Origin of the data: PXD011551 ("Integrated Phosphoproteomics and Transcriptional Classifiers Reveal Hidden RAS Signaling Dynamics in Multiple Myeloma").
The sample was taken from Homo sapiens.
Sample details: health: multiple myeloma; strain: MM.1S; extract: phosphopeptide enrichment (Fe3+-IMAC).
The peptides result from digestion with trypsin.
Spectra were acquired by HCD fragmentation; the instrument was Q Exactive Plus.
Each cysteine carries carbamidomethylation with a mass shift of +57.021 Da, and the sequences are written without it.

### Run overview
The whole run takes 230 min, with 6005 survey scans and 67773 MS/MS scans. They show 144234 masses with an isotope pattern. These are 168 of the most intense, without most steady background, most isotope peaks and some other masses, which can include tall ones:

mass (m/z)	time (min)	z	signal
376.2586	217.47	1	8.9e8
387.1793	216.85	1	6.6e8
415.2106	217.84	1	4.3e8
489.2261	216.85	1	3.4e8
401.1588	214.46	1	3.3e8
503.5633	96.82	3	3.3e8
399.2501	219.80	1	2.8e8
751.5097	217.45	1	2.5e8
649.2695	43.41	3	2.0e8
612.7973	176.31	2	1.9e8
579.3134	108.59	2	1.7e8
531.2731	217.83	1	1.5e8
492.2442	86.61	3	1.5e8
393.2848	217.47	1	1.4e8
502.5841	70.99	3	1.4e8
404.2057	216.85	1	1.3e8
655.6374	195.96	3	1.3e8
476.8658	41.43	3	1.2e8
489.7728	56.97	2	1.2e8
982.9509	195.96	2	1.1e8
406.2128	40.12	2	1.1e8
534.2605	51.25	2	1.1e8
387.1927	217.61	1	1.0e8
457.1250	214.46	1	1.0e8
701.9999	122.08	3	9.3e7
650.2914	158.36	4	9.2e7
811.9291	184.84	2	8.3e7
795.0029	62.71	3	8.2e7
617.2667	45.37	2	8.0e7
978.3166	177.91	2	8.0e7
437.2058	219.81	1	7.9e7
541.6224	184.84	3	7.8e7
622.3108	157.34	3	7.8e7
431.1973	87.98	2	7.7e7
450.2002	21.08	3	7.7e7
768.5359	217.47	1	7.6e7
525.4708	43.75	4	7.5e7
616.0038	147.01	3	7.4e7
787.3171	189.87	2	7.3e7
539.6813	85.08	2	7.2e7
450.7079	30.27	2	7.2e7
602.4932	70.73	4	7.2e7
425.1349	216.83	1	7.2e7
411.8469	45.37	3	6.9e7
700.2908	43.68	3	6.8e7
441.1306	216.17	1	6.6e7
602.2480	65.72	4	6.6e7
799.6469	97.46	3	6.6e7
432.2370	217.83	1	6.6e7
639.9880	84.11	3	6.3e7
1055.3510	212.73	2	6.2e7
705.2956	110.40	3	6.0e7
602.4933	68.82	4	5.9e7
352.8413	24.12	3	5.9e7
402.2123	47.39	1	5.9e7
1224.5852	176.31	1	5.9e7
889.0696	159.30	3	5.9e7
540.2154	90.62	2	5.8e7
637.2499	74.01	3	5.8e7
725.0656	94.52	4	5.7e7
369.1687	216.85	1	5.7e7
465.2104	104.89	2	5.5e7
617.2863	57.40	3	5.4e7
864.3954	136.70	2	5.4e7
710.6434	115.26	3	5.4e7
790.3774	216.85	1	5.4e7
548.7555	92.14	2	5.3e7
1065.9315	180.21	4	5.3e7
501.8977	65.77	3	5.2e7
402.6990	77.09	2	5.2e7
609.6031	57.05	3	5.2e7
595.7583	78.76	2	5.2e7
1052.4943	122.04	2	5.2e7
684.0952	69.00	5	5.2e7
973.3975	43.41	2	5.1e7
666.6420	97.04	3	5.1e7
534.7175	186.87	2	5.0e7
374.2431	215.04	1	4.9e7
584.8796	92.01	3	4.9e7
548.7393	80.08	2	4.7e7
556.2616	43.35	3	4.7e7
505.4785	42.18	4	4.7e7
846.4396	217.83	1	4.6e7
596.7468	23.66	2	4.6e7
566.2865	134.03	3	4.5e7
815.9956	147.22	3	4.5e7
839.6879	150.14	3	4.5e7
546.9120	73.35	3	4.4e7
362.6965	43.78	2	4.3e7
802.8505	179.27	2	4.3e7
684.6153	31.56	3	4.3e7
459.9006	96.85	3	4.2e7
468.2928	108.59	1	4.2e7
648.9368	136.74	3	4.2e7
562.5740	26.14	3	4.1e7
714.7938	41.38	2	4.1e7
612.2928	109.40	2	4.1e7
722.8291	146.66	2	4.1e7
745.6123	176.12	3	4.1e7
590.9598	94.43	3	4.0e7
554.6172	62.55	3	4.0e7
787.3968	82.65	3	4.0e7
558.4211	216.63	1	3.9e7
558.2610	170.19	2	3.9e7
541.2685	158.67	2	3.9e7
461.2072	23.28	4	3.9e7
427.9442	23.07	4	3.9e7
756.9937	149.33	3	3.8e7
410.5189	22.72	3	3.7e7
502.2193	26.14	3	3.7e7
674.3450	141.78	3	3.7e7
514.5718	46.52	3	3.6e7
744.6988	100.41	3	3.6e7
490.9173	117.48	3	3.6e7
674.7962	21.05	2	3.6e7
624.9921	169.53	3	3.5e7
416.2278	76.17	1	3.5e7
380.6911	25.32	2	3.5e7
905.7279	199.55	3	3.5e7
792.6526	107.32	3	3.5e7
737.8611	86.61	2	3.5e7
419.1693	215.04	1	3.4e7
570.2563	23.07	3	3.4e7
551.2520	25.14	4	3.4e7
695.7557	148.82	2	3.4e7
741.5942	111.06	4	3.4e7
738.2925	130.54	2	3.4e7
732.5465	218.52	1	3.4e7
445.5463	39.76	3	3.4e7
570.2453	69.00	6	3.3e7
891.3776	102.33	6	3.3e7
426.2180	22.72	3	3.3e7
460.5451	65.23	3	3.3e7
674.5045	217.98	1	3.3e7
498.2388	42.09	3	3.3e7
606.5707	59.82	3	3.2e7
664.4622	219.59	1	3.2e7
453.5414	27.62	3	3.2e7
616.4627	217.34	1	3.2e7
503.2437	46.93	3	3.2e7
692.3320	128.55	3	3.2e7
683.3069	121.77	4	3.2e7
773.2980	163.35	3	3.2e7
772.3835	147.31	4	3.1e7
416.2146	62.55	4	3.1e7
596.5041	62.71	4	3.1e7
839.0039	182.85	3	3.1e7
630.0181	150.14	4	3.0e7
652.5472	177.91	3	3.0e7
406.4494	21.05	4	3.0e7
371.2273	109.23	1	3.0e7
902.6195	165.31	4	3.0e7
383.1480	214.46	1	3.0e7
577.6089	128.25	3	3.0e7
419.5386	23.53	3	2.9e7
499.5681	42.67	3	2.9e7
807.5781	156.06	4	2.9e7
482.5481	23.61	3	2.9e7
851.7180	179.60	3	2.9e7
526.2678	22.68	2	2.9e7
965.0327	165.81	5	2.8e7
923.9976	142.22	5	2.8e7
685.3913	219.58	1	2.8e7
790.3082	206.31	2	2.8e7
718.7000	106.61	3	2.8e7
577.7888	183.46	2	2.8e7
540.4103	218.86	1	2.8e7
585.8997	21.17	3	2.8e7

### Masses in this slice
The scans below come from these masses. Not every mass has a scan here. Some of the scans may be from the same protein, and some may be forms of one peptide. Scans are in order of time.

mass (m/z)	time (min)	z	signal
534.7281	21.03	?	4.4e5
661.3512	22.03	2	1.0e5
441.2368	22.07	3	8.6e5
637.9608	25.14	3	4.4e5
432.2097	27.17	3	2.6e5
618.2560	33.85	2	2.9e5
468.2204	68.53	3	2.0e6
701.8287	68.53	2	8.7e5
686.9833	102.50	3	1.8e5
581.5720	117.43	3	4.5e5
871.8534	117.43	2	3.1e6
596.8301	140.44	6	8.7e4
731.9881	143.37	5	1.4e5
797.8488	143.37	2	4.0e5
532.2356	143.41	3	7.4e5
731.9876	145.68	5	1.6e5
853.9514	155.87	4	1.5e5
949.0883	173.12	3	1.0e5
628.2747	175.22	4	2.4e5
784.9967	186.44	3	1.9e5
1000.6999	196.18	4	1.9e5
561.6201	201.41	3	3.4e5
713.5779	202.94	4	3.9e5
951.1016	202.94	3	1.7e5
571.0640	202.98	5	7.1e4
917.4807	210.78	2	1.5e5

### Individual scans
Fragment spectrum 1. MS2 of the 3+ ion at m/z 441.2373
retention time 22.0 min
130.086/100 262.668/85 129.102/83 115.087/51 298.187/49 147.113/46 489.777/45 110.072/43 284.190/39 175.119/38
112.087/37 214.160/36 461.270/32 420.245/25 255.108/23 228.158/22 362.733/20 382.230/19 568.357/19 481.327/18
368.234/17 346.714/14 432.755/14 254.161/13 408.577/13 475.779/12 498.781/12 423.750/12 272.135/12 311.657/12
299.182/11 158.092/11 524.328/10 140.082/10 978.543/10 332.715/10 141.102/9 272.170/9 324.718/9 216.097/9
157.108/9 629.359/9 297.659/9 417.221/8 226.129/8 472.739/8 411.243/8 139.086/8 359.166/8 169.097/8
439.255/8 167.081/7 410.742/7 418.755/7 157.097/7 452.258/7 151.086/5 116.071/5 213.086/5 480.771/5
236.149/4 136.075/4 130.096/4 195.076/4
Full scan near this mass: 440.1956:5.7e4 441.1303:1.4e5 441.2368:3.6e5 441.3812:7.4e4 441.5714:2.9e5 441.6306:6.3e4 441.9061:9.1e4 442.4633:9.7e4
Peptide candidates: {"VARKS[+79.9663]APATGGVK": "confident, 99%"}
Source protein: Histone H3.1t (H3-4, Q16695)
Peaks accounted for: {"y1-17": 130.09, "b5-98^2": 262.67, "y1-18": 129.10, "b6-98^2": 298.19, "y1": 147.11, "b11-98^2": 489.78, "immonium R-17": 112.09, "y5": 461.27, "b4^2": 228.16, "b8-98^2": 382.23, "b7-98^2": 346.71, "b9-98^2": 432.76, "parent-98^3": 408.58, "b5^2": 311.66, "b5-98": 524.33, "b11-98": 978.54, "internal TGG": 216.10, "y7": 629.36, "b9-18^2": 472.74}

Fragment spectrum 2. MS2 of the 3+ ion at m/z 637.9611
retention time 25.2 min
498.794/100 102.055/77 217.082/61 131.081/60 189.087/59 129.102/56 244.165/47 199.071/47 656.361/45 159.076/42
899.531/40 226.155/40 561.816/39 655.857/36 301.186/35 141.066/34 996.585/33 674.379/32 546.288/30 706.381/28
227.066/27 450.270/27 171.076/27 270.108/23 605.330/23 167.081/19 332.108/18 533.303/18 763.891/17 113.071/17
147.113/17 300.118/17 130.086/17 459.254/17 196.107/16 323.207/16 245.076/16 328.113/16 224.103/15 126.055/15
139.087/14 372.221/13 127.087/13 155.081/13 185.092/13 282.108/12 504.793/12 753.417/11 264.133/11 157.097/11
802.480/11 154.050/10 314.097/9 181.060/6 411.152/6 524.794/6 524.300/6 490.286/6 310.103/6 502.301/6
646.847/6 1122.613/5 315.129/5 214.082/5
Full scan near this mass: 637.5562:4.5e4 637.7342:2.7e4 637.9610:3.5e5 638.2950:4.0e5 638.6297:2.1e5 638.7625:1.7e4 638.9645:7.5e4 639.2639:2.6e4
Peptide candidates: {"ASEDTTSGS[+79.9663]PPKKSSAGPK": "confident, 99%"}
Source protein: Apoptosis inhibitor 5 (API5, Q9BZZ5)
Peaks accounted for: {"y10^2": 498.79, "immonium E": 102.06, "internal SE": 217.08, "a2": 131.08, "internal TS": 189.09, "y1-18": 129.10, "y2": 244.17, "internal SE-18": 199.07, "y14-98^2 isotope": 656.36, "b2": 159.08, "y9": 899.53, "y2-18": 226.16, "y12-98^2": 561.82, "y14-98^2": 655.86, "y3": 301.19, "b2-18": 141.07, "y10": 996.59, "y7": 674.38, "y6": 546.29, "y15-98^2": 706.38, "internal ED-18": 227.07, "y9^2": 450.27, "internal TS-18": 171.08, "b3-18": 270.11, "y13-98^2": 605.33, "internal SED": 332.11, "y11-98^2": 533.30, "y16-98^2": 763.89, "y1": 147.11, "y1-17": 130.09, "y5": 459.25, "internal PPK": 323.21, "internal ED": 245.08, "y4": 372.22, "internal GP-28": 127.09, "internal GP": 155.08, "y8": 802.48, "internal SED-18": 314.10, "y10-17^2": 490.29, "y12-98": 1122.61}

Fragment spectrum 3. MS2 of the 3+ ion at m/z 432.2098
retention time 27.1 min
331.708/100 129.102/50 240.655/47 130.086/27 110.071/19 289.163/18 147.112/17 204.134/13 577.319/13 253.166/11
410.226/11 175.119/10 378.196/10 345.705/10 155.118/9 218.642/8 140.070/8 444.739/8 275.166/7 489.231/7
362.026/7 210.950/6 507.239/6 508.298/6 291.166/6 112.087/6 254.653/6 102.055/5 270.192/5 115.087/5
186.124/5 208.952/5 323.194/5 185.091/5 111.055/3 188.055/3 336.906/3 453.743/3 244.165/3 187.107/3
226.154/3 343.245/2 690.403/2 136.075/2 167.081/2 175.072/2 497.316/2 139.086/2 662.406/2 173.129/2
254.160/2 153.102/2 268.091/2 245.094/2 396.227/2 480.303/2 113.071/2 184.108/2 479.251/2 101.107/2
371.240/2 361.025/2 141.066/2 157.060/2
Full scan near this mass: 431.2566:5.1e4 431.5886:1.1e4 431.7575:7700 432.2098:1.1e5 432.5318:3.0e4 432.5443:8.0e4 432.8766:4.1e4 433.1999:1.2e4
Peptide candidates: {"LRTHS[+79.9663]IESSGK": "confident, 99%"}
Source protein: Dual specificity mitogen-activated protein kinase kinase 4 (MAP2K4, P45985)
Peaks accounted for: {"y1-18": 129.10, "y1-17": 130.09, "immonium H": 110.07, "b5-98^2": 289.16, "y1": 147.11, "y2": 204.13, "b5-98": 577.32, "b2-17": 253.17, "b7-98^2": 410.23, "y4": 378.20, "b6-98^2": 345.71, "y5-18": 489.23, "y5": 507.24, "b4": 508.30, "y3": 291.17, "immonium R-17": 112.09, "b4^2": 254.65, "immonium E": 102.06, "b2": 270.19, "b3^2": 186.12, "b8-98^2": 453.74, "y2-17": 187.11, "a3": 343.25, "b6-98": 690.40, "a4": 480.30, "immonium K": 101.11, "b3": 371.24}

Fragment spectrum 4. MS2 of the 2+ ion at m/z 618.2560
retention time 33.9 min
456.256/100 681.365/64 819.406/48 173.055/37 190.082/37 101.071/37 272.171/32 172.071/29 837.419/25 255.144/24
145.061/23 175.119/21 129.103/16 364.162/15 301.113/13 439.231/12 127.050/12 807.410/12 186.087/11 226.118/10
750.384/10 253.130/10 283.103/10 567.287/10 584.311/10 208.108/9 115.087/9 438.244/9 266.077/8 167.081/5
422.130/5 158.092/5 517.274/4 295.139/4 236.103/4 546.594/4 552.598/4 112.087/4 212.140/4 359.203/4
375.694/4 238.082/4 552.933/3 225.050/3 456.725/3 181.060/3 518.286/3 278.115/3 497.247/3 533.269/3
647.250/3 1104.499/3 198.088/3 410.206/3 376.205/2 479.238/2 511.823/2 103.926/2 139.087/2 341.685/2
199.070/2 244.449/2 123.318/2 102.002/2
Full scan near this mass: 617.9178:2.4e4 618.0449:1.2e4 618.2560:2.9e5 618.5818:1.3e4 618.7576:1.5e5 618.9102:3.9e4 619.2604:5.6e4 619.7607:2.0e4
Peptide candidates: {"DGQSS[+79.9663]PQPSPR": "probable, 95%", "DGQS[+79.9663]SPQPSPR": "unlikely, 5%"}
Source protein: F-actin-uncapping protein LRRC16A (CARMIL1, Q5VZK9)
Peaks accounted for, taking the likeliest candidate: {"y4": 456.26, "y6": 681.37, "b2": 173.06, "immonium Q": 101.07, "y2": 272.17, "y8-98": 837.42, "y2-17": 255.14, "a2": 145.06, "y1": 175.12, "b3": 301.11, "y4-17": 439.23, "internal GQ": 186.09, "internal PQ": 226.12, "y7-98": 750.38, "b3-18": 283.10, "y5-17": 567.29, "y5": 584.31, "y4-18": 438.24, "y1-17": 158.09, "immonium R-17": 112.09, "y3": 359.20, "y7-98^2": 375.69, "internal PQPS": 410.21}

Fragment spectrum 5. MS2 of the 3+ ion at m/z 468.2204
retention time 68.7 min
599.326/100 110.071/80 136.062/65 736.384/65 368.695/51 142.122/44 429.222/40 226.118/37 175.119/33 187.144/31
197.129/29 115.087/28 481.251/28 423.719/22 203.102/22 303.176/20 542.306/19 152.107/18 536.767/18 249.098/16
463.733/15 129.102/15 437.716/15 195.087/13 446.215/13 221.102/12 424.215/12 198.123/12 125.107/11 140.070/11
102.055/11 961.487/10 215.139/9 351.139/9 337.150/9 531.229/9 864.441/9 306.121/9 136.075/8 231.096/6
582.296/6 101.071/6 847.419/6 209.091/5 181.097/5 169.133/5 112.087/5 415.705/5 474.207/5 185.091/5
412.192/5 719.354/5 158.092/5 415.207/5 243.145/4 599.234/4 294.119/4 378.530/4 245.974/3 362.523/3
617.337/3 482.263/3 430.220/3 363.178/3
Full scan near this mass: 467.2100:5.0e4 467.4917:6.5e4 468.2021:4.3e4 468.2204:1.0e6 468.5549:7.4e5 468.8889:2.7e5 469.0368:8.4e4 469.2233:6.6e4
Peptide candidates: {"LTEPQHGLGS[+79.9663]QR": "probable, 90%"}
Source protein: Stromal interaction molecule 1 (STIM1, Q13586)
Peaks accounted for: {"y6-98": 599.33, "immonium H": 110.07, "y7-98": 736.38, "y7-98^2": 368.70, "y4-98": 429.22, "internal PQ": 226.12, "y1": 175.12, "a2": 187.14, "b2-18": 197.13, "y9-98^2": 481.25, "internal TE-28": 203.10, "y2": 303.18, "y5-98": 542.31, "internal HG": 195.09, "internal PQ-28": 198.12, "immonium E": 102.06, "y9-98": 961.49, "b2": 215.14, "y8-98": 864.44, "internal TE": 231.10, "immonium Q": 101.07, "immonium R-17": 112.09, "y1-17": 158.09, "b8-17^2": 430.22, "internal PQH": 363.18}

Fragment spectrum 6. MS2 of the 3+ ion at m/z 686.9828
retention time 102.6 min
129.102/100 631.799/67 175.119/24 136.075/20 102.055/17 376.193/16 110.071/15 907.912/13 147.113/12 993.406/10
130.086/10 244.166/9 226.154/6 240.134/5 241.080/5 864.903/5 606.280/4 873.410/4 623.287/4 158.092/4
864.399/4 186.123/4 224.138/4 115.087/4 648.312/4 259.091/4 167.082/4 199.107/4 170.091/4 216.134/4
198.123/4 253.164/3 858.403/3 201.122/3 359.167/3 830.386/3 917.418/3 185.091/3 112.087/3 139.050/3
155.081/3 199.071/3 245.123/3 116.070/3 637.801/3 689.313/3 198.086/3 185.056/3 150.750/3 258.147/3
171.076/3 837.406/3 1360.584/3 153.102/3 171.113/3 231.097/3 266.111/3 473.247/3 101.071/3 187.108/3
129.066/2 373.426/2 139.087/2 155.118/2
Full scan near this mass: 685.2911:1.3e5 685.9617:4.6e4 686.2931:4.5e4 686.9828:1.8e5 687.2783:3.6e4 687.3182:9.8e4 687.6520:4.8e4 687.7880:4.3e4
Peptide candidates: {"KSS[+79.9663]SLVDIREEETEGGSR": "possible, 55%", "KSSS[+79.9663]LVDIREEETEGGSR": "unlikely, 30%"}
Source protein: Alsin (ALS2, Q96Q42)
Peaks accounted for, taking the likeliest candidate: {"y11^2": 631.80, "y1": 175.12, "immonium E": 102.06, "y4": 376.19, "y9": 993.41, "y6": 606.28, "y16-98^2": 873.41, "y11-17^2": 623.29, "y1-17": 158.09, "b2-17": 199.11, "b2": 216.13, "b2-18": 198.12, "y4-17": 359.17, "y15-17^2": 830.39, "immonium R-17": 112.09, "y2-17": 245.12, "y12^2": 689.31, "y12-17": 1360.58}

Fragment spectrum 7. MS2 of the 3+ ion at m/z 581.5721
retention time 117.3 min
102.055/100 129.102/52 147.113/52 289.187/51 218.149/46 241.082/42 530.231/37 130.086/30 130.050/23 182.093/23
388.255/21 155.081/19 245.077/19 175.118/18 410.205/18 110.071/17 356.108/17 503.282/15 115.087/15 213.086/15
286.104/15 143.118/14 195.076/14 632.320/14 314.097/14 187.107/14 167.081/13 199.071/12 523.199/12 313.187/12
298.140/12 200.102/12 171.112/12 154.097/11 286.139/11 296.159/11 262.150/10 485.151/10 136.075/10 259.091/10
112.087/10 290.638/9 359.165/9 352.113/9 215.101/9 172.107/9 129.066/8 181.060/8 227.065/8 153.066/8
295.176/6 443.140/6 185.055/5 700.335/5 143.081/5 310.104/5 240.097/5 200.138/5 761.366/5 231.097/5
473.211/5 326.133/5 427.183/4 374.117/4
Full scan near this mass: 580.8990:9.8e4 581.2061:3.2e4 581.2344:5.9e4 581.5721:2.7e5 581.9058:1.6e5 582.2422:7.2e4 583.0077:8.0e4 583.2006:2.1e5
Peptide candidates: {"QALDS[+79.9663]EEEEEDVAAK": "confident, 99%"}
Source protein: Reticulophagy regulator 2 (RETREG2, Q8NC44)
Peaks accounted for: {"immonium E": 102.06, "y1-18": 129.10, "y1": 147.11, "y3": 289.19, "y2": 218.15, "y1-17": 130.09, "b2-18": 182.09, "y4": 388.26, "b4-18": 410.21, "internal EED-18": 356.11, "y5": 503.28, "y6": 632.32, "b3": 313.19, "b2": 200.10, "internal DVA": 286.14, "b3-17": 296.16, "a2": 172.11, "b3-18": 295.18, "y2-18": 200.14, "y7": 761.37, "internal EED": 374.12}

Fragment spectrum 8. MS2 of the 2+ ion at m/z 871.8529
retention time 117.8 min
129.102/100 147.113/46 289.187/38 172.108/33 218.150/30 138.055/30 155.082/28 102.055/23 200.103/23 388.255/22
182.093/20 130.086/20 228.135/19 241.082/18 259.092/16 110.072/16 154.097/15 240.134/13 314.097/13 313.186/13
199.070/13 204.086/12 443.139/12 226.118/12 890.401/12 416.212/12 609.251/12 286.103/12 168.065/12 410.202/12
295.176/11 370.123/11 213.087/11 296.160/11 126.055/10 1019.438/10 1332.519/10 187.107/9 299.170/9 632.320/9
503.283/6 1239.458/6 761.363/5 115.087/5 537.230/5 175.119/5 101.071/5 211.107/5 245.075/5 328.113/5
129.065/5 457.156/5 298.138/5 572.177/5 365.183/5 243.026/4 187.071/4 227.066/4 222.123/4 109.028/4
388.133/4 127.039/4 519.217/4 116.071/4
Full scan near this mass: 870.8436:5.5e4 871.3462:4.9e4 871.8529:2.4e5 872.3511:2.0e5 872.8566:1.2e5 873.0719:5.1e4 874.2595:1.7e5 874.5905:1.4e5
Same neutral mass as scan 7, in a different charge state. The peaks in common include scan 7's b3, y1, y2, y3, y4, y5, y6 and y7.
Peptide candidates: {"QALDS[+79.9663]EEEEEDVAAK": "confident, 99%"}
Source protein: Reticulophagy regulator 2 (RETREG2, Q8NC44)
Peaks accounted for: {"y1-18": 129.10, "y1": 147.11, "y3": 289.19, "a2": 172.11, "y2": 218.15, "immonium E": 102.06, "b2": 200.10, "y4": 388.26, "b2-18": 182.09, "y1-17": 130.09, "b3": 313.19, "y8": 890.40, "y11-98^2": 609.25, "b4-18": 410.20, "b3-18": 295.18, "internal EEE-18": 370.12, "b3-17": 296.16, "y9": 1019.44, "y6": 632.32, "y5": 503.28, "y7": 761.36, "a1": 101.07, "internal EEE": 388.13}

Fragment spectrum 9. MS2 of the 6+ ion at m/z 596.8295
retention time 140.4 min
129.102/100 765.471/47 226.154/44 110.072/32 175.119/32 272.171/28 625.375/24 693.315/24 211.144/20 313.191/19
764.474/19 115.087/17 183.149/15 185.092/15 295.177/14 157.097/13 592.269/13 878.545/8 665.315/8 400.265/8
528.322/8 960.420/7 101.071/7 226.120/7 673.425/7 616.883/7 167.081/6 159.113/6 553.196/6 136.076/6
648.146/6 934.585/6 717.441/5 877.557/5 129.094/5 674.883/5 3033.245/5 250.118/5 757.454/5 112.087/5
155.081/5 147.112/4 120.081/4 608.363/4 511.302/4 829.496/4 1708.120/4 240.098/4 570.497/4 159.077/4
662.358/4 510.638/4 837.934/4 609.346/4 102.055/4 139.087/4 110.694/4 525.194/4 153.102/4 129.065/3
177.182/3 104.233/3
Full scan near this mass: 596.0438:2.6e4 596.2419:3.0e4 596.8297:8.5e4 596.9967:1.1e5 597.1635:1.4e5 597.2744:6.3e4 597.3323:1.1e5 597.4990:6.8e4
Peptide candidates: {"SRSSSSTPTS[+79.9663]PKPLLQSPKPSLAARPVIPQKPR": "possible, 50%", "SRSSSSTPTSPKPLLQS[+79.9663]PKPSLAARPVIPQKPR": "unlikely, 30%", "SRSSSSTPT[+79.9663]SPKPLLQSPKPSLAARPVIPQKPR": "unlikely, 5%"}
Source protein: F-actin-uncapping protein LRRC16A (CARMIL1, Q5VZK9)
Peaks accounted for, taking the likeliest candidate: {"y14^2": 765.47, "y1": 175.12, "y2": 272.17, "y5": 625.38, "b7": 693.32, "y5^2": 313.19, "b6": 592.27, "y3": 400.27, "y4": 528.32, "b10-98": 960.42, "immonium Q": 101.07, "y12^2": 673.43, "y11^2": 616.88, "y8": 934.59, "immonium R-17": 112.09, "y4-17": 511.30, "y14^3": 510.64}

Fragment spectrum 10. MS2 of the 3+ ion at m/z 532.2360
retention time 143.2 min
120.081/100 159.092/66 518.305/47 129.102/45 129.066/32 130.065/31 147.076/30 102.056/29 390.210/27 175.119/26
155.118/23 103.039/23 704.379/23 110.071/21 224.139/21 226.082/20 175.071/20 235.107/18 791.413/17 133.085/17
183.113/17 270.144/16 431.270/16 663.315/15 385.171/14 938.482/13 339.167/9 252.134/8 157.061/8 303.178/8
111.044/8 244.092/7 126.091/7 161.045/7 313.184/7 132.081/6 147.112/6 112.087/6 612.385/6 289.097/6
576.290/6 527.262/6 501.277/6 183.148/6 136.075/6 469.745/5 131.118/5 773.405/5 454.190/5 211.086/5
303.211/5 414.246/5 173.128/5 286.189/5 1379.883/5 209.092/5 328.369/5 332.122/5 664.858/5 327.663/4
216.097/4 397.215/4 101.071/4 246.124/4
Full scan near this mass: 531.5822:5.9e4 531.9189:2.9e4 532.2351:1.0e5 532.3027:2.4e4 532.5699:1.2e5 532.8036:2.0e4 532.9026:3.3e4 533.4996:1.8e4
Peptide candidates: {"SSS[+79.9663]LSDFSWSQRK": "possible, 55%", "SSSLS[+79.9663]DFSWSQRK": "unlikely, 20%", "SS[+79.9663]SLSDFSWSQRK": "unlikely, 10%", "S[+79.9663]SSLSDFSWSQRK": "unlikely, 5%"}
Source protein: Cytohesin-interacting protein (CYTIP, O60759)
Peaks accounted for, taking the likeliest candidate: {"immonium F": 120.08, "immonium W": 159.09, "y4": 518.31, "y1-18": 129.10, "a2": 147.08, "y5": 704.38, "b2": 175.07, "internal FS": 235.11, "y6": 791.41, "y3": 431.27, "y7": 938.48, "b2-18": 157.06, "b3-98": 244.09, "y1": 147.11, "immonium R-17": 112.09, "y8^2": 527.26, "y4-17": 501.28, "y7^2": 469.75, "y6-18": 773.41, "y2": 303.21, "y3-17": 414.25, "y2-17": 286.19, "internal SQ": 216.10, "immonium Q": 101.07}

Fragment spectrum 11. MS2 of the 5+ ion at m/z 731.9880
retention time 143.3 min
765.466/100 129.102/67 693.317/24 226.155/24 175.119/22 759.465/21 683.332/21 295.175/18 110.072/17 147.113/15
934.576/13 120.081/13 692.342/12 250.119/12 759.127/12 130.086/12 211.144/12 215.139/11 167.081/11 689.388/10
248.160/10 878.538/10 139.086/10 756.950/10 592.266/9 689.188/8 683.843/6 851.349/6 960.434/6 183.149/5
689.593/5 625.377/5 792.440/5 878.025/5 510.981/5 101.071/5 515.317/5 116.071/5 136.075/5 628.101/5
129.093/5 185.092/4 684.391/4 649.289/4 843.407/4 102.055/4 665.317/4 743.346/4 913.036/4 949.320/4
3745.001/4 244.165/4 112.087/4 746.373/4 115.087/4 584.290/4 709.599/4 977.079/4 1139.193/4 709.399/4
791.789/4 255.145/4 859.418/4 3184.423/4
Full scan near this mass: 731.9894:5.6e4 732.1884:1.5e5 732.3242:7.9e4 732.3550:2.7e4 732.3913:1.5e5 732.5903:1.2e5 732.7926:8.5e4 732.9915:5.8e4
Peptide candidates: {"SRSSSSTPTS[+79.9663]PKPLLQS[+79.9663]PKPSLAARPVIPQKPR": "likely, 75%", "SRSSSSTPT[+79.9663]SPKPLLQS[+79.9663]PKPSLAARPVIPQKPR": "unlikely, 15%"}
Source protein: F-actin-uncapping protein LRRC16A (CARMIL1, Q5VZK9)
Peaks accounted for, taking the likeliest candidate: {"y14^2": 765.47, "b7": 693.32, "y1": 175.12, "y8": 934.58, "y14-17^2": 756.95, "b6": 592.27, "b10-98": 960.43, "y5": 625.38, "y16^2": 878.03, "immonium Q": 101.07, "a7": 665.32, "immonium R-17": 112.09, "y21^3": 791.79, "y2-17": 255.15, "b16-17^2": 859.42}

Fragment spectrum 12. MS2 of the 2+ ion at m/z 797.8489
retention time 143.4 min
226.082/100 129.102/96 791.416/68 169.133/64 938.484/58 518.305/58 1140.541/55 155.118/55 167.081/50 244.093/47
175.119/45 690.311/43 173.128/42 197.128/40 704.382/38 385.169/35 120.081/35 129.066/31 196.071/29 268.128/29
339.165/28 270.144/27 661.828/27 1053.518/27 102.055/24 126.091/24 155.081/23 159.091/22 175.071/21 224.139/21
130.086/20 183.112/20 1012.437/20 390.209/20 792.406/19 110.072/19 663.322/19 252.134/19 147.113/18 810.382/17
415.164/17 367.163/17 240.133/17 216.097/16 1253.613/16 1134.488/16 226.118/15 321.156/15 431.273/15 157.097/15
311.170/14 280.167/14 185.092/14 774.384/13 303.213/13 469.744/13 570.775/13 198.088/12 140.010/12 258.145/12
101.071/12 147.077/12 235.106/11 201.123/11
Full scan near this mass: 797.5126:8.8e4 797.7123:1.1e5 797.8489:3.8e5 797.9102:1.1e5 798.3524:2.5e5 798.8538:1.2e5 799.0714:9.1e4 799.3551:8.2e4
Peptide candidates: {"SSS[+79.9663]LSDFSWSQRK": "confident, 98%"}
Source protein: Cytohesin-interacting protein (CYTIP, O60759)
Peaks accounted for: {"y1-18": 129.10, "y6": 791.42, "y7": 938.48, "y4": 518.31, "y9": 1140.54, "b3-98": 244.09, "y5": 704.38, "immonium F": 120.08, "y11-98^2": 661.83, "y8": 1053.52, "immonium W": 159.09, "b2": 175.07, "y1-17": 130.09, "y1": 147.11, "y3": 431.27, "y6-17": 774.38, "y2": 303.21, "y7^2": 469.74, "y9^2": 570.78, "immonium Q": 101.07, "a2": 147.08}

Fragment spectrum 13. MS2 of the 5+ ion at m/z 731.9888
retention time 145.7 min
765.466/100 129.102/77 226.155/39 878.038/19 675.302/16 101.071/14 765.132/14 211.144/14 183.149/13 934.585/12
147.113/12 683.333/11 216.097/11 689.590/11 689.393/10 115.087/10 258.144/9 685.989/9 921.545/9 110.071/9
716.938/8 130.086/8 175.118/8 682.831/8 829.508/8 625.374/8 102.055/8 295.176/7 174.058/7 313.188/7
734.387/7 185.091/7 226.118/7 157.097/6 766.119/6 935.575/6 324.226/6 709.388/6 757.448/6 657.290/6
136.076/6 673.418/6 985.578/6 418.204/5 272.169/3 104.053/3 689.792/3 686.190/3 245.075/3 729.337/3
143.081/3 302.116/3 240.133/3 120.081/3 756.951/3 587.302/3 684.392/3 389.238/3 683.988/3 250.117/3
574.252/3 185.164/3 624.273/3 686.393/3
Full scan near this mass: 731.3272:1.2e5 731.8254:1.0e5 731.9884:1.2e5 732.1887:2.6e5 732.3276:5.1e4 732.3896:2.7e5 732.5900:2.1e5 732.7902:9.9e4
Peptide candidates: {"SRSSSST[+79.9663]PTS[+79.9663]PKPLLQSPKPSLAARPVIPQKPR": "unlikely, 30%", "SRSSS[+79.9663]STPTS[+79.9663]PKPLLQSPKPSLAARPVIPQKPR": "unlikely, 20%", "SRSSSS[+79.9663]TPTS[+79.9663]PKPLLQSPKPSLAARPVIPQKPR": "unlikely, 20%", "something unlisted": "unlikely, 30%"}
Source protein: F-actin-uncapping protein LRRC16A (CARMIL1, Q5VZK9), if the peptide is right
Peaks accounted for, taking the likeliest candidate: {"y14^2": 765.47, "y16^2": 878.04, "b7-98": 675.30, "immonium Q": 101.07, "y21^3": 765.13, "y8": 934.59, "y17^2": 921.55, "y13^2": 716.94, "y1": 175.12, "y15^2": 829.51, "y5": 625.37, "y5^2": 313.19, "internal PLL": 324.23, "y12^2": 673.42, "y18^2": 985.58, "b4": 418.20, "y2": 272.17, "y14-17^2": 756.95, "b6-18": 574.25}

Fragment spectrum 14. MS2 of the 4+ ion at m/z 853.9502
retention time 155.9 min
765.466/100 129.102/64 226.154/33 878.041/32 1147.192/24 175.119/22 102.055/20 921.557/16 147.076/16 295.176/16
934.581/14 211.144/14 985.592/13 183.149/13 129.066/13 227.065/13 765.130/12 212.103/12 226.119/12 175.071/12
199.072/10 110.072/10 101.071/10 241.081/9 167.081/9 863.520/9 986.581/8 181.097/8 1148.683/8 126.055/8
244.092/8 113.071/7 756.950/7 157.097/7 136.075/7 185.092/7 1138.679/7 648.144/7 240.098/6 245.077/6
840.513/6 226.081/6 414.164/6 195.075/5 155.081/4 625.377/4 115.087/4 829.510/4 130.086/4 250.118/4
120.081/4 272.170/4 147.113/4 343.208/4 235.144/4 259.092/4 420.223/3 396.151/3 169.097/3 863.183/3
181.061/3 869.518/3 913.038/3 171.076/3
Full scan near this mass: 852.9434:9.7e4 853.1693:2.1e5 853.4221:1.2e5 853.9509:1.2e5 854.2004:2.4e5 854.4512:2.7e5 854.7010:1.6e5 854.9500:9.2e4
Peptide candidates: {"SSSST[+79.9663]PTS[+79.9663]PKPLLQSPKPSLAARPVIPQKPR": "unlikely, 30%", "SSS[+79.9663]STPTS[+79.9663]PKPLLQSPKPSLAARPVIPQKPR": "unlikely, 10%", "SSSS[+79.9663]TPTS[+79.9663]PKPLLQSPKPSLAARPVIPQKPR": "unlikely, 10%", "SSS[+79.9663]ST[+79.9663]PTSPKPLLQSPKPSLAARPVIPQKPR": "unlikely, 10%", "something unlisted": "possible, 40%"}
Source protein: F-actin-uncapping protein LRRC16A (CARMIL1, Q5VZK9), if the peptide is right
Peaks accounted for, taking the likeliest candidate: {"y14^2": 765.47, "internal PK": 226.15, "y16^2": 878.04, "y21^2": 1147.19, "y1": 175.12, "y17^2": 921.56, "a2": 147.08, "y8": 934.58, "internal PL": 211.14, "y18^2": 985.59, "internal PL-28": 183.15, "y21^3": 765.13, "internal PQ": 226.12, "b2": 175.07, "immonium Q": 101.07, "internal SP-18": 167.08, "b3-18": 244.09, "y14-17^2": 756.95, "internal SP-28": 157.10, "internal SP": 185.09, "y21-17^2": 1138.68, "y5": 625.38, "y15^2": 829.51, "y2": 272.17, "y16-17^2": 869.52, "y17-17^2": 913.04}

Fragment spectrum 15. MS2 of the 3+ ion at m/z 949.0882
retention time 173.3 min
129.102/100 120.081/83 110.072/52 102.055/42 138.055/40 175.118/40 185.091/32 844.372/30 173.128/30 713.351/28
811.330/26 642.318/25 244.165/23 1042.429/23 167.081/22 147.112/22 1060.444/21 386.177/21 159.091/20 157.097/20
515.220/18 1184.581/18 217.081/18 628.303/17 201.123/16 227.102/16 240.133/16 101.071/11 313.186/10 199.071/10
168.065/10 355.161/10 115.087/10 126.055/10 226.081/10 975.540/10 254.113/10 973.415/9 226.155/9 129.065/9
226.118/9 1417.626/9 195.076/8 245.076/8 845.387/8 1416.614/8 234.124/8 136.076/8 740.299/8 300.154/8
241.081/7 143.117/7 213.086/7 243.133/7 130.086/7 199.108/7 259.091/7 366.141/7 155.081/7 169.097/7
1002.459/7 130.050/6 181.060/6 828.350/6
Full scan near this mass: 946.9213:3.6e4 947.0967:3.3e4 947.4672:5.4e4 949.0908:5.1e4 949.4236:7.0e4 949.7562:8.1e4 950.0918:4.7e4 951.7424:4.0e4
Peptide candidates: {"RNDEITDESLENFPSSTVAGGSQS[+79.9663]PK": "probable, 95%"}
Source protein: Protein artemis (DCLRE1C, Q96SD1)
Peaks accounted for: {"y1-18": 129.10, "immonium F": 120.08, "immonium E": 102.06, "b7": 844.37, "y8-98": 713.35, "y8": 811.33, "y7-98": 642.32, "y2": 244.17, "b9-18": 1042.43, "y1": 147.11, "b9": 1060.44, "b3": 386.18, "y3-98^2": 157.10, "b4": 515.22, "y13-98": 1184.58, "b5": 628.30, "immonium Q": 101.07, "y3-98": 313.19, "b8": 973.42, "y2-18": 226.16, "b12 isotope": 1417.63, "b12": 1416.61, "y7": 740.30, "y1-17": 130.09, "y16-17^2": 828.35}

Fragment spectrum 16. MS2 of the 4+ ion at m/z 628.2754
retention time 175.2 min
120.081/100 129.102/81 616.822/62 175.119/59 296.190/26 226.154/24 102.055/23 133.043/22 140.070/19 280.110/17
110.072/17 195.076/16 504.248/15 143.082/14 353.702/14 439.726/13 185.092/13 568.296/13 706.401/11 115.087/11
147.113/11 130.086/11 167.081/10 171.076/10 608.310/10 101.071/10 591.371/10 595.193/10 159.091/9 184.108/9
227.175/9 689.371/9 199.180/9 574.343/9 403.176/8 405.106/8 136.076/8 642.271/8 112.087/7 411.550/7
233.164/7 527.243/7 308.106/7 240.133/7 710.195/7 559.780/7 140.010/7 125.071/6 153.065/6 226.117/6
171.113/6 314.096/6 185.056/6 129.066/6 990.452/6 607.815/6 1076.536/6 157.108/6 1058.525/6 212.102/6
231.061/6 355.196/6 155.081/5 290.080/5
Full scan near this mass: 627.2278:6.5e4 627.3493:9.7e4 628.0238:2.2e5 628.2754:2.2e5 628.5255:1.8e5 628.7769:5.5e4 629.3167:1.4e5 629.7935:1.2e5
Peptide candidates: {"QT[+79.9663]STDDECFIPKEGDDFLRR via the M+1 peak": "possible, 40%", "QTS[+79.9663]TDDECFIPKEGDDFLRR via the M+1 peak": "unlikely, 30%", "QTST[+79.9663]DDECFIPKEGDDFLRR via the M+1 peak": "unlikely, 20%"}
Source protein: Cytohesin-interacting protein (CYTIP, O60759)
Peaks accounted for, taking the likeliest candidate: {"immonium F": 120.08, "y10^2": 616.82, "y1": 175.12, "y4^2": 296.19, "internal PK": 226.15, "immonium E": 102.06, "immonium C(cam)": 133.04, "internal CF-28": 280.11, "y8^2": 504.25, "y5^2": 353.70, "y7^2": 439.73, "y9^2": 568.30, "y5": 706.40, "y10-17^2": 608.31, "a1": 101.07, "y4": 591.37, "y5-17": 689.37, "y4-17": 574.34, "internal DEC": 405.11, "internal PKEGDD": 642.27, "immonium R-17": 112.09, "y10^3": 411.55, "internal PKEGD": 527.24, "internal CF": 308.11, "b6-18": 710.20, "y9-17^2": 559.78, "y10-18^2": 607.82, "y1-18": 157.11, "b2-98": 212.10, "internal DD": 231.06, "internal PKE": 355.20, "internal EC": 290.08}

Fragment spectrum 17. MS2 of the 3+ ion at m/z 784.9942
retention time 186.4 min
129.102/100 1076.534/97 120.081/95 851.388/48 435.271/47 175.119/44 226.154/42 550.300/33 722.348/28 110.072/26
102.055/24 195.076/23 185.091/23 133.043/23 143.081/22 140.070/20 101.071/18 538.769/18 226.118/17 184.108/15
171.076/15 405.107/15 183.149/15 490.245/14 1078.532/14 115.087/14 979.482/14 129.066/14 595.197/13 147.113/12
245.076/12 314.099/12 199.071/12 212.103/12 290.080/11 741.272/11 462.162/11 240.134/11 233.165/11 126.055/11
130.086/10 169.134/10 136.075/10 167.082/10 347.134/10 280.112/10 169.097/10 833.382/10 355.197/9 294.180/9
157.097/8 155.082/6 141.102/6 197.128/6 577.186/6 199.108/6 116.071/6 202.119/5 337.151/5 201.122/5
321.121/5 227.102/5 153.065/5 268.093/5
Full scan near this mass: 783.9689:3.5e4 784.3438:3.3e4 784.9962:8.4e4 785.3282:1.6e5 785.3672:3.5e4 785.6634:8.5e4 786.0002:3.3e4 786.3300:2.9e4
Peptide candidates: {"QTS[+79.9663]TDDECFIPKEGDDFLR": "unlikely, 30%", "QT[+79.9663]STDDECFIPKEGDDFLR": "unlikely, 30%", "QTST[+79.9663]DDECFIPKEGDDFLR": "unlikely, 25%"}
Source protein: Cytohesin-interacting protein (CYTIP, O60759)
Peaks accounted for, taking the likeliest candidate: {"y9": 1076.53, "immonium F": 120.08, "y7": 851.39, "y3": 435.27, "y1": 175.12, "internal PK": 226.15, "y4": 550.30, "y6": 722.35, "immonium E": 102.06, "immonium C(cam)": 133.04, "a1": 101.07, "y9^2": 538.77, "internal DEC": 405.11, "y8^2": 490.25, "y8": 979.48, "internal DE": 245.08, "b2-18": 212.10, "internal EC": 290.08, "y7-18": 833.38, "internal PKE": 355.20, "a2": 202.12}

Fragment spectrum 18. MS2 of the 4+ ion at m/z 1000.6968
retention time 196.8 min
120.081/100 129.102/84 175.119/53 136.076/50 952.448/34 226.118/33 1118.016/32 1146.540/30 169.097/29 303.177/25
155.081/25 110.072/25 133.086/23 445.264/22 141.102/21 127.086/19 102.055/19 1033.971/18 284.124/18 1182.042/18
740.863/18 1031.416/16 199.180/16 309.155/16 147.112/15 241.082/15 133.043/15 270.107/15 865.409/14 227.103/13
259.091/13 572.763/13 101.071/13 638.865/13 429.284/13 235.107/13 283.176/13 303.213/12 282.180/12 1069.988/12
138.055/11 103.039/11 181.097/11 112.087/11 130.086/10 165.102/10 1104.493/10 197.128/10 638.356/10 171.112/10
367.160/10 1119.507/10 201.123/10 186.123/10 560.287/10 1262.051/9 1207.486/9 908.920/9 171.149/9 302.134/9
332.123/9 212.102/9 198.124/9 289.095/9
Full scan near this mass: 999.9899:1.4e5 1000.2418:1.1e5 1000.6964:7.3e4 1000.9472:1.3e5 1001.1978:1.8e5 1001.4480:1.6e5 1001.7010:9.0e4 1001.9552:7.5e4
Peptide candidates: {"LLQHS[+79.9663]SNGNLADFCAGPAYSSYSTLTGSLTMDDNRR": "possible, 45%", "LLQHSS[+79.9663]NGNLADFCAGPAYSSYSTLTGSLTMDDNRR": "possible, 40%"}
Source protein: Cytohesin-interacting protein (CYTIP, O60759)
Peaks accounted for, taking the likeliest candidate: {"immonium F": 120.08, "y1": 175.12, "immonium Y": 136.08, "y17^2": 952.45, "internal AGP": 226.12, "y20^2": 1118.02, "y21^2": 1146.54, "immonium H": 110.07, "y3": 445.26, "y18^2": 1033.97, "y22^2": 1182.04, "b9": 1031.42, "a2": 199.18, "immonium C(cam)": 133.04, "y15^2": 865.41, "b10^2": 572.76, "immonium Q": 101.07, "immonium R-17": 112.09, "y4": 560.29, "y23^2": 1262.05, "y16^2": 908.92, "internal CAG": 289.10}

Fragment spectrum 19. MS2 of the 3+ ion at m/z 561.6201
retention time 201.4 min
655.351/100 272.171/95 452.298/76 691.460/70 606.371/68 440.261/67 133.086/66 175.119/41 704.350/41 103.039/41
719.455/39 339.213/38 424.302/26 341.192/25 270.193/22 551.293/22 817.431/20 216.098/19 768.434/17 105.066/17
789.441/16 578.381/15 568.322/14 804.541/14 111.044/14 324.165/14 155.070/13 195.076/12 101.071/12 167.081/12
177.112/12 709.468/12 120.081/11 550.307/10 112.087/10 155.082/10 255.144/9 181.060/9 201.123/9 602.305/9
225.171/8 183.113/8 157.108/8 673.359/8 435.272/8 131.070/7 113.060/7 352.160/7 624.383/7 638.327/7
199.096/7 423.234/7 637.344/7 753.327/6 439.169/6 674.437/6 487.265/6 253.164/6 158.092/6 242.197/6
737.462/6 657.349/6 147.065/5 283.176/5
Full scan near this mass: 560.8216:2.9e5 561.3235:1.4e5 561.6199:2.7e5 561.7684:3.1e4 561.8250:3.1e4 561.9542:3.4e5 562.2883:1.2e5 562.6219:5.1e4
Peptide candidates: {"RLS[+79.9663]LPGLLSQVS[+79.9663]PR": "confident, 99%"}
Source protein: Alsin (ALS2, Q96Q42)
Peaks accounted for: {"y6-98": 655.35, "y2": 272.17, "b4-98": 452.30, "b6-98": 606.37, "y4-98": 440.26, "y1": 175.12, "b6": 704.35, "b7-98": 719.46, "b3-98": 339.21, "y3-98": 341.19, "b2": 270.19, "b7": 817.43, "internal SQ": 216.10, "y7-98": 768.43, "a7": 789.44, "y5-98": 568.32, "b5^2": 324.17, "immonium Q": 101.07, "immonium R-17": 112.09, "internal PG": 155.08, "y2-17": 255.14, "internal LS": 201.12, "internal LS-18": 183.11, "y1-18": 157.11, "y6": 753.33, "y3": 439.17, "b2-17": 253.16, "y1-17": 158.09, "a2": 242.20, "b12-98^2": 657.35}

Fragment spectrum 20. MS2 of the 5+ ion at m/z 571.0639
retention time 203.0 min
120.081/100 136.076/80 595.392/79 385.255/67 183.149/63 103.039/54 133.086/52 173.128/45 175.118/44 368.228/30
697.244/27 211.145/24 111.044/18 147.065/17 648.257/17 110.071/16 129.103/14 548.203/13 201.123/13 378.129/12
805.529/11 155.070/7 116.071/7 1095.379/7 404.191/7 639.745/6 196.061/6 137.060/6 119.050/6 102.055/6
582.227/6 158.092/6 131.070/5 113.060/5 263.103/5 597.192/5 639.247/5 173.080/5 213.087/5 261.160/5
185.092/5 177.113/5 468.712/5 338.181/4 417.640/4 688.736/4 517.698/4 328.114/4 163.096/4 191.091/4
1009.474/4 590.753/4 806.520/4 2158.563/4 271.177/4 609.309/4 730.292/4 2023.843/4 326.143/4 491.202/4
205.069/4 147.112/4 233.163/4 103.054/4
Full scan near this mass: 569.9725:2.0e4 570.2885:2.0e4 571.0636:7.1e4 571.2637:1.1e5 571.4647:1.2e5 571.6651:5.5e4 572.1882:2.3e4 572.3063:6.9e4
Peptide candidates: {"TVHRDS[+79.9663]EEEDDYLFDDPLPIPLR": "confident, 99%"}
Source protein: Protein artemis (DCLRE1C, Q96SD1)
Peaks accounted for: {"immonium F": 120.08, "immonium Y": 136.08, "y5": 595.39, "y3": 385.26, "internal PL-28": 183.15, "a2": 173.13, "y1": 175.12, "y3-17": 368.23, "b11^2": 697.24, "internal PL": 211.15, "b11-98^2": 648.26, "immonium H": 110.07, "b2": 201.12, "internal FDD": 378.13, "y7": 805.53, "b7-98^2": 404.19, "immonium E": 102.06, "y1-17": 158.09, "internal FD": 263.10, "internal DP": 213.09, "internal LF": 261.16, "internal DP-28": 185.09, "b8-98^2": 468.71, "b3": 338.18, "b11-17^2": 688.74, "b8^2": 517.70, "internal DDP": 328.11, "y2-17": 271.18, "b5": 609.31, "internal LF-28": 233.16}

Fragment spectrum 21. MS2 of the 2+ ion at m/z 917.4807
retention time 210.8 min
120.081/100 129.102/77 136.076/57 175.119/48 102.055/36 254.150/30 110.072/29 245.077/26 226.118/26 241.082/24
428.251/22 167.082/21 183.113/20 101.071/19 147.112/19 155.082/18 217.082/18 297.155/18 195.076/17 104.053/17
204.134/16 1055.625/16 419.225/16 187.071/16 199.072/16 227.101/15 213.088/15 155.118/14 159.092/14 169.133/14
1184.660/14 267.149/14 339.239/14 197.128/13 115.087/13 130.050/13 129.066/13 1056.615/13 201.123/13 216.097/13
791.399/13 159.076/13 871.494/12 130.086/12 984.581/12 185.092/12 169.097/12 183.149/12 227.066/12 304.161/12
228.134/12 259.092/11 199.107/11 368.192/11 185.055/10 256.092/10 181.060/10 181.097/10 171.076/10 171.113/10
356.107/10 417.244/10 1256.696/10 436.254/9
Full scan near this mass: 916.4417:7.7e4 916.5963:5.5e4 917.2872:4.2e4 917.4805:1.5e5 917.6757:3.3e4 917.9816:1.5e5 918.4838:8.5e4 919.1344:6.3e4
Peptide candidates: {"LAS[+79.9663]LNAEALNNLLLER": "probable, 90%"}
Source protein: Bromo adjacent homology domain-containing 1 protein (BAHD1, Q8TBE0)
Peaks accounted for: {"y1": 175.12, "immonium E": 102.06, "b3-98": 254.15, "y9": 1055.63, "y10": 1184.66, "y7": 871.49, "y8": 984.58, "y2": 304.16, "y3": 417.24}

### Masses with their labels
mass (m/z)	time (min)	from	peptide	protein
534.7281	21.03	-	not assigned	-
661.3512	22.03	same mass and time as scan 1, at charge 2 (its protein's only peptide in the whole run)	VARKS[+79.9663]APATGGVK	H3-4 (rests on one peptide)
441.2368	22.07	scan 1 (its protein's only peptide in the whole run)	VARKS[+79.9663]APATGGVK	H3-4 (rests on one peptide)
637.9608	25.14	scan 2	ASEDTTSGS[+79.9663]PPKKSSAGPK	API5
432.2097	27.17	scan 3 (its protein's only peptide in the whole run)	LRTHS[+79.9663]IESSGK	MAP2K4 (rests on one peptide)
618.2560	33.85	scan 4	DGQSS[+79.9663]PQPSPR (site uncertain)	CARMIL1
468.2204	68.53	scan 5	LTEPQHGLGS[+79.9663]QR	STIM1
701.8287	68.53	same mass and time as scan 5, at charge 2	LTEPQHGLGS[+79.9663]QR	STIM1
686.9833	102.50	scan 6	KSS[+79.9663]SLVDIREEETEGGSR (site uncertain)	ALS2
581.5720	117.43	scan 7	QALDS[+79.9663]EEEEEDVAAK	RETREG2
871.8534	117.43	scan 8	QALDS[+79.9663]EEEEEDVAAK	RETREG2
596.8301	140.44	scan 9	SRSSSSTPTS[+79.9663]PKPLLQSPKPSLAARPVIPQKPR (site uncertain)	CARMIL1
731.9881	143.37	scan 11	SRSSSSTPTS[+79.9663]PKPLLQS[+79.9663]PKPSLAARPVIPQKPR (site uncertain)	CARMIL1
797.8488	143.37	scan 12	SSS[+79.9663]LSDFSWSQRK	CYTIP
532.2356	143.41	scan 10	SSS[+79.9663]LSDFSWSQRK (site uncertain)	CYTIP
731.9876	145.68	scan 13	SRSSSST[+79.9663]PTS[+79.9663]PKPLLQSPKPSLAARPVIPQKPR (only a guess)	CARMIL1, if the peptide is right
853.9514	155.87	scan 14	SSSST[+79.9663]PTS[+79.9663]PKPLLQSPKPSLAARPVIPQKPR (only a guess)	CARMIL1, if the peptide is right
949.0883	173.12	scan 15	RNDEITDESLENFPSSTVAGGSQS[+79.9663]PK	DCLRE1C
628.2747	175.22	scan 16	QT[+79.9663]STDDECFIPKEGDDFLRR via the M+1 peak (site uncertain)	CYTIP
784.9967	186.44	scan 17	QTS[+79.9663]TDDECFIPKEGDDFLR (site uncertain)	CYTIP
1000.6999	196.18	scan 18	LLQHS[+79.9663]SNGNLADFCAGPAYSSYSTLTGSLTMDDNRR (site uncertain)	CYTIP
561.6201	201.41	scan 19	RLS[+79.9663]LPGLLSQVS[+79.9663]PR	ALS2
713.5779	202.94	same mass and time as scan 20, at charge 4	TVHRDS[+79.9663]EEEDDYLFDDPLPIPLR	DCLRE1C
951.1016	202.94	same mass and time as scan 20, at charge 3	TVHRDS[+79.9663]EEEDDYLFDDPLPIPLR	DCLRE1C
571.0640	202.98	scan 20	TVHRDS[+79.9663]EEEDDYLFDDPLPIPLR	DCLRE1C
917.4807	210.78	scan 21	LAS[+79.9663]LNAEALNNLLLER	BAHD1

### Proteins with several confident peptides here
- Scans 4, 9 and 11: 2 peptides of F-actin-uncapping protein LRRC16A (CARMIL1, Q5VZK9). These scans cover residues 1245-1277 and 1311-1321 of its 1371 residues. Scans 13 and 14 may belong here too.
- Scans 6 and 19: 2 peptides of Alsin (ALS2, Q96Q42). These scans cover residues 463-494 of its 1657 residues.
- Scans 10, 12, 16, 17 and 18: 4 peptides of Cytohesin-interacting protein (CYTIP, O60759). These scans cover residues 6-41, 64-76 and 277-296 of its 359 residues.
- Scans 15 and 20: 2 peptides of Protein artemis (DCLRE1C, Q96SD1). These scans cover residues 380-402 and 495-520 of its 692 residues.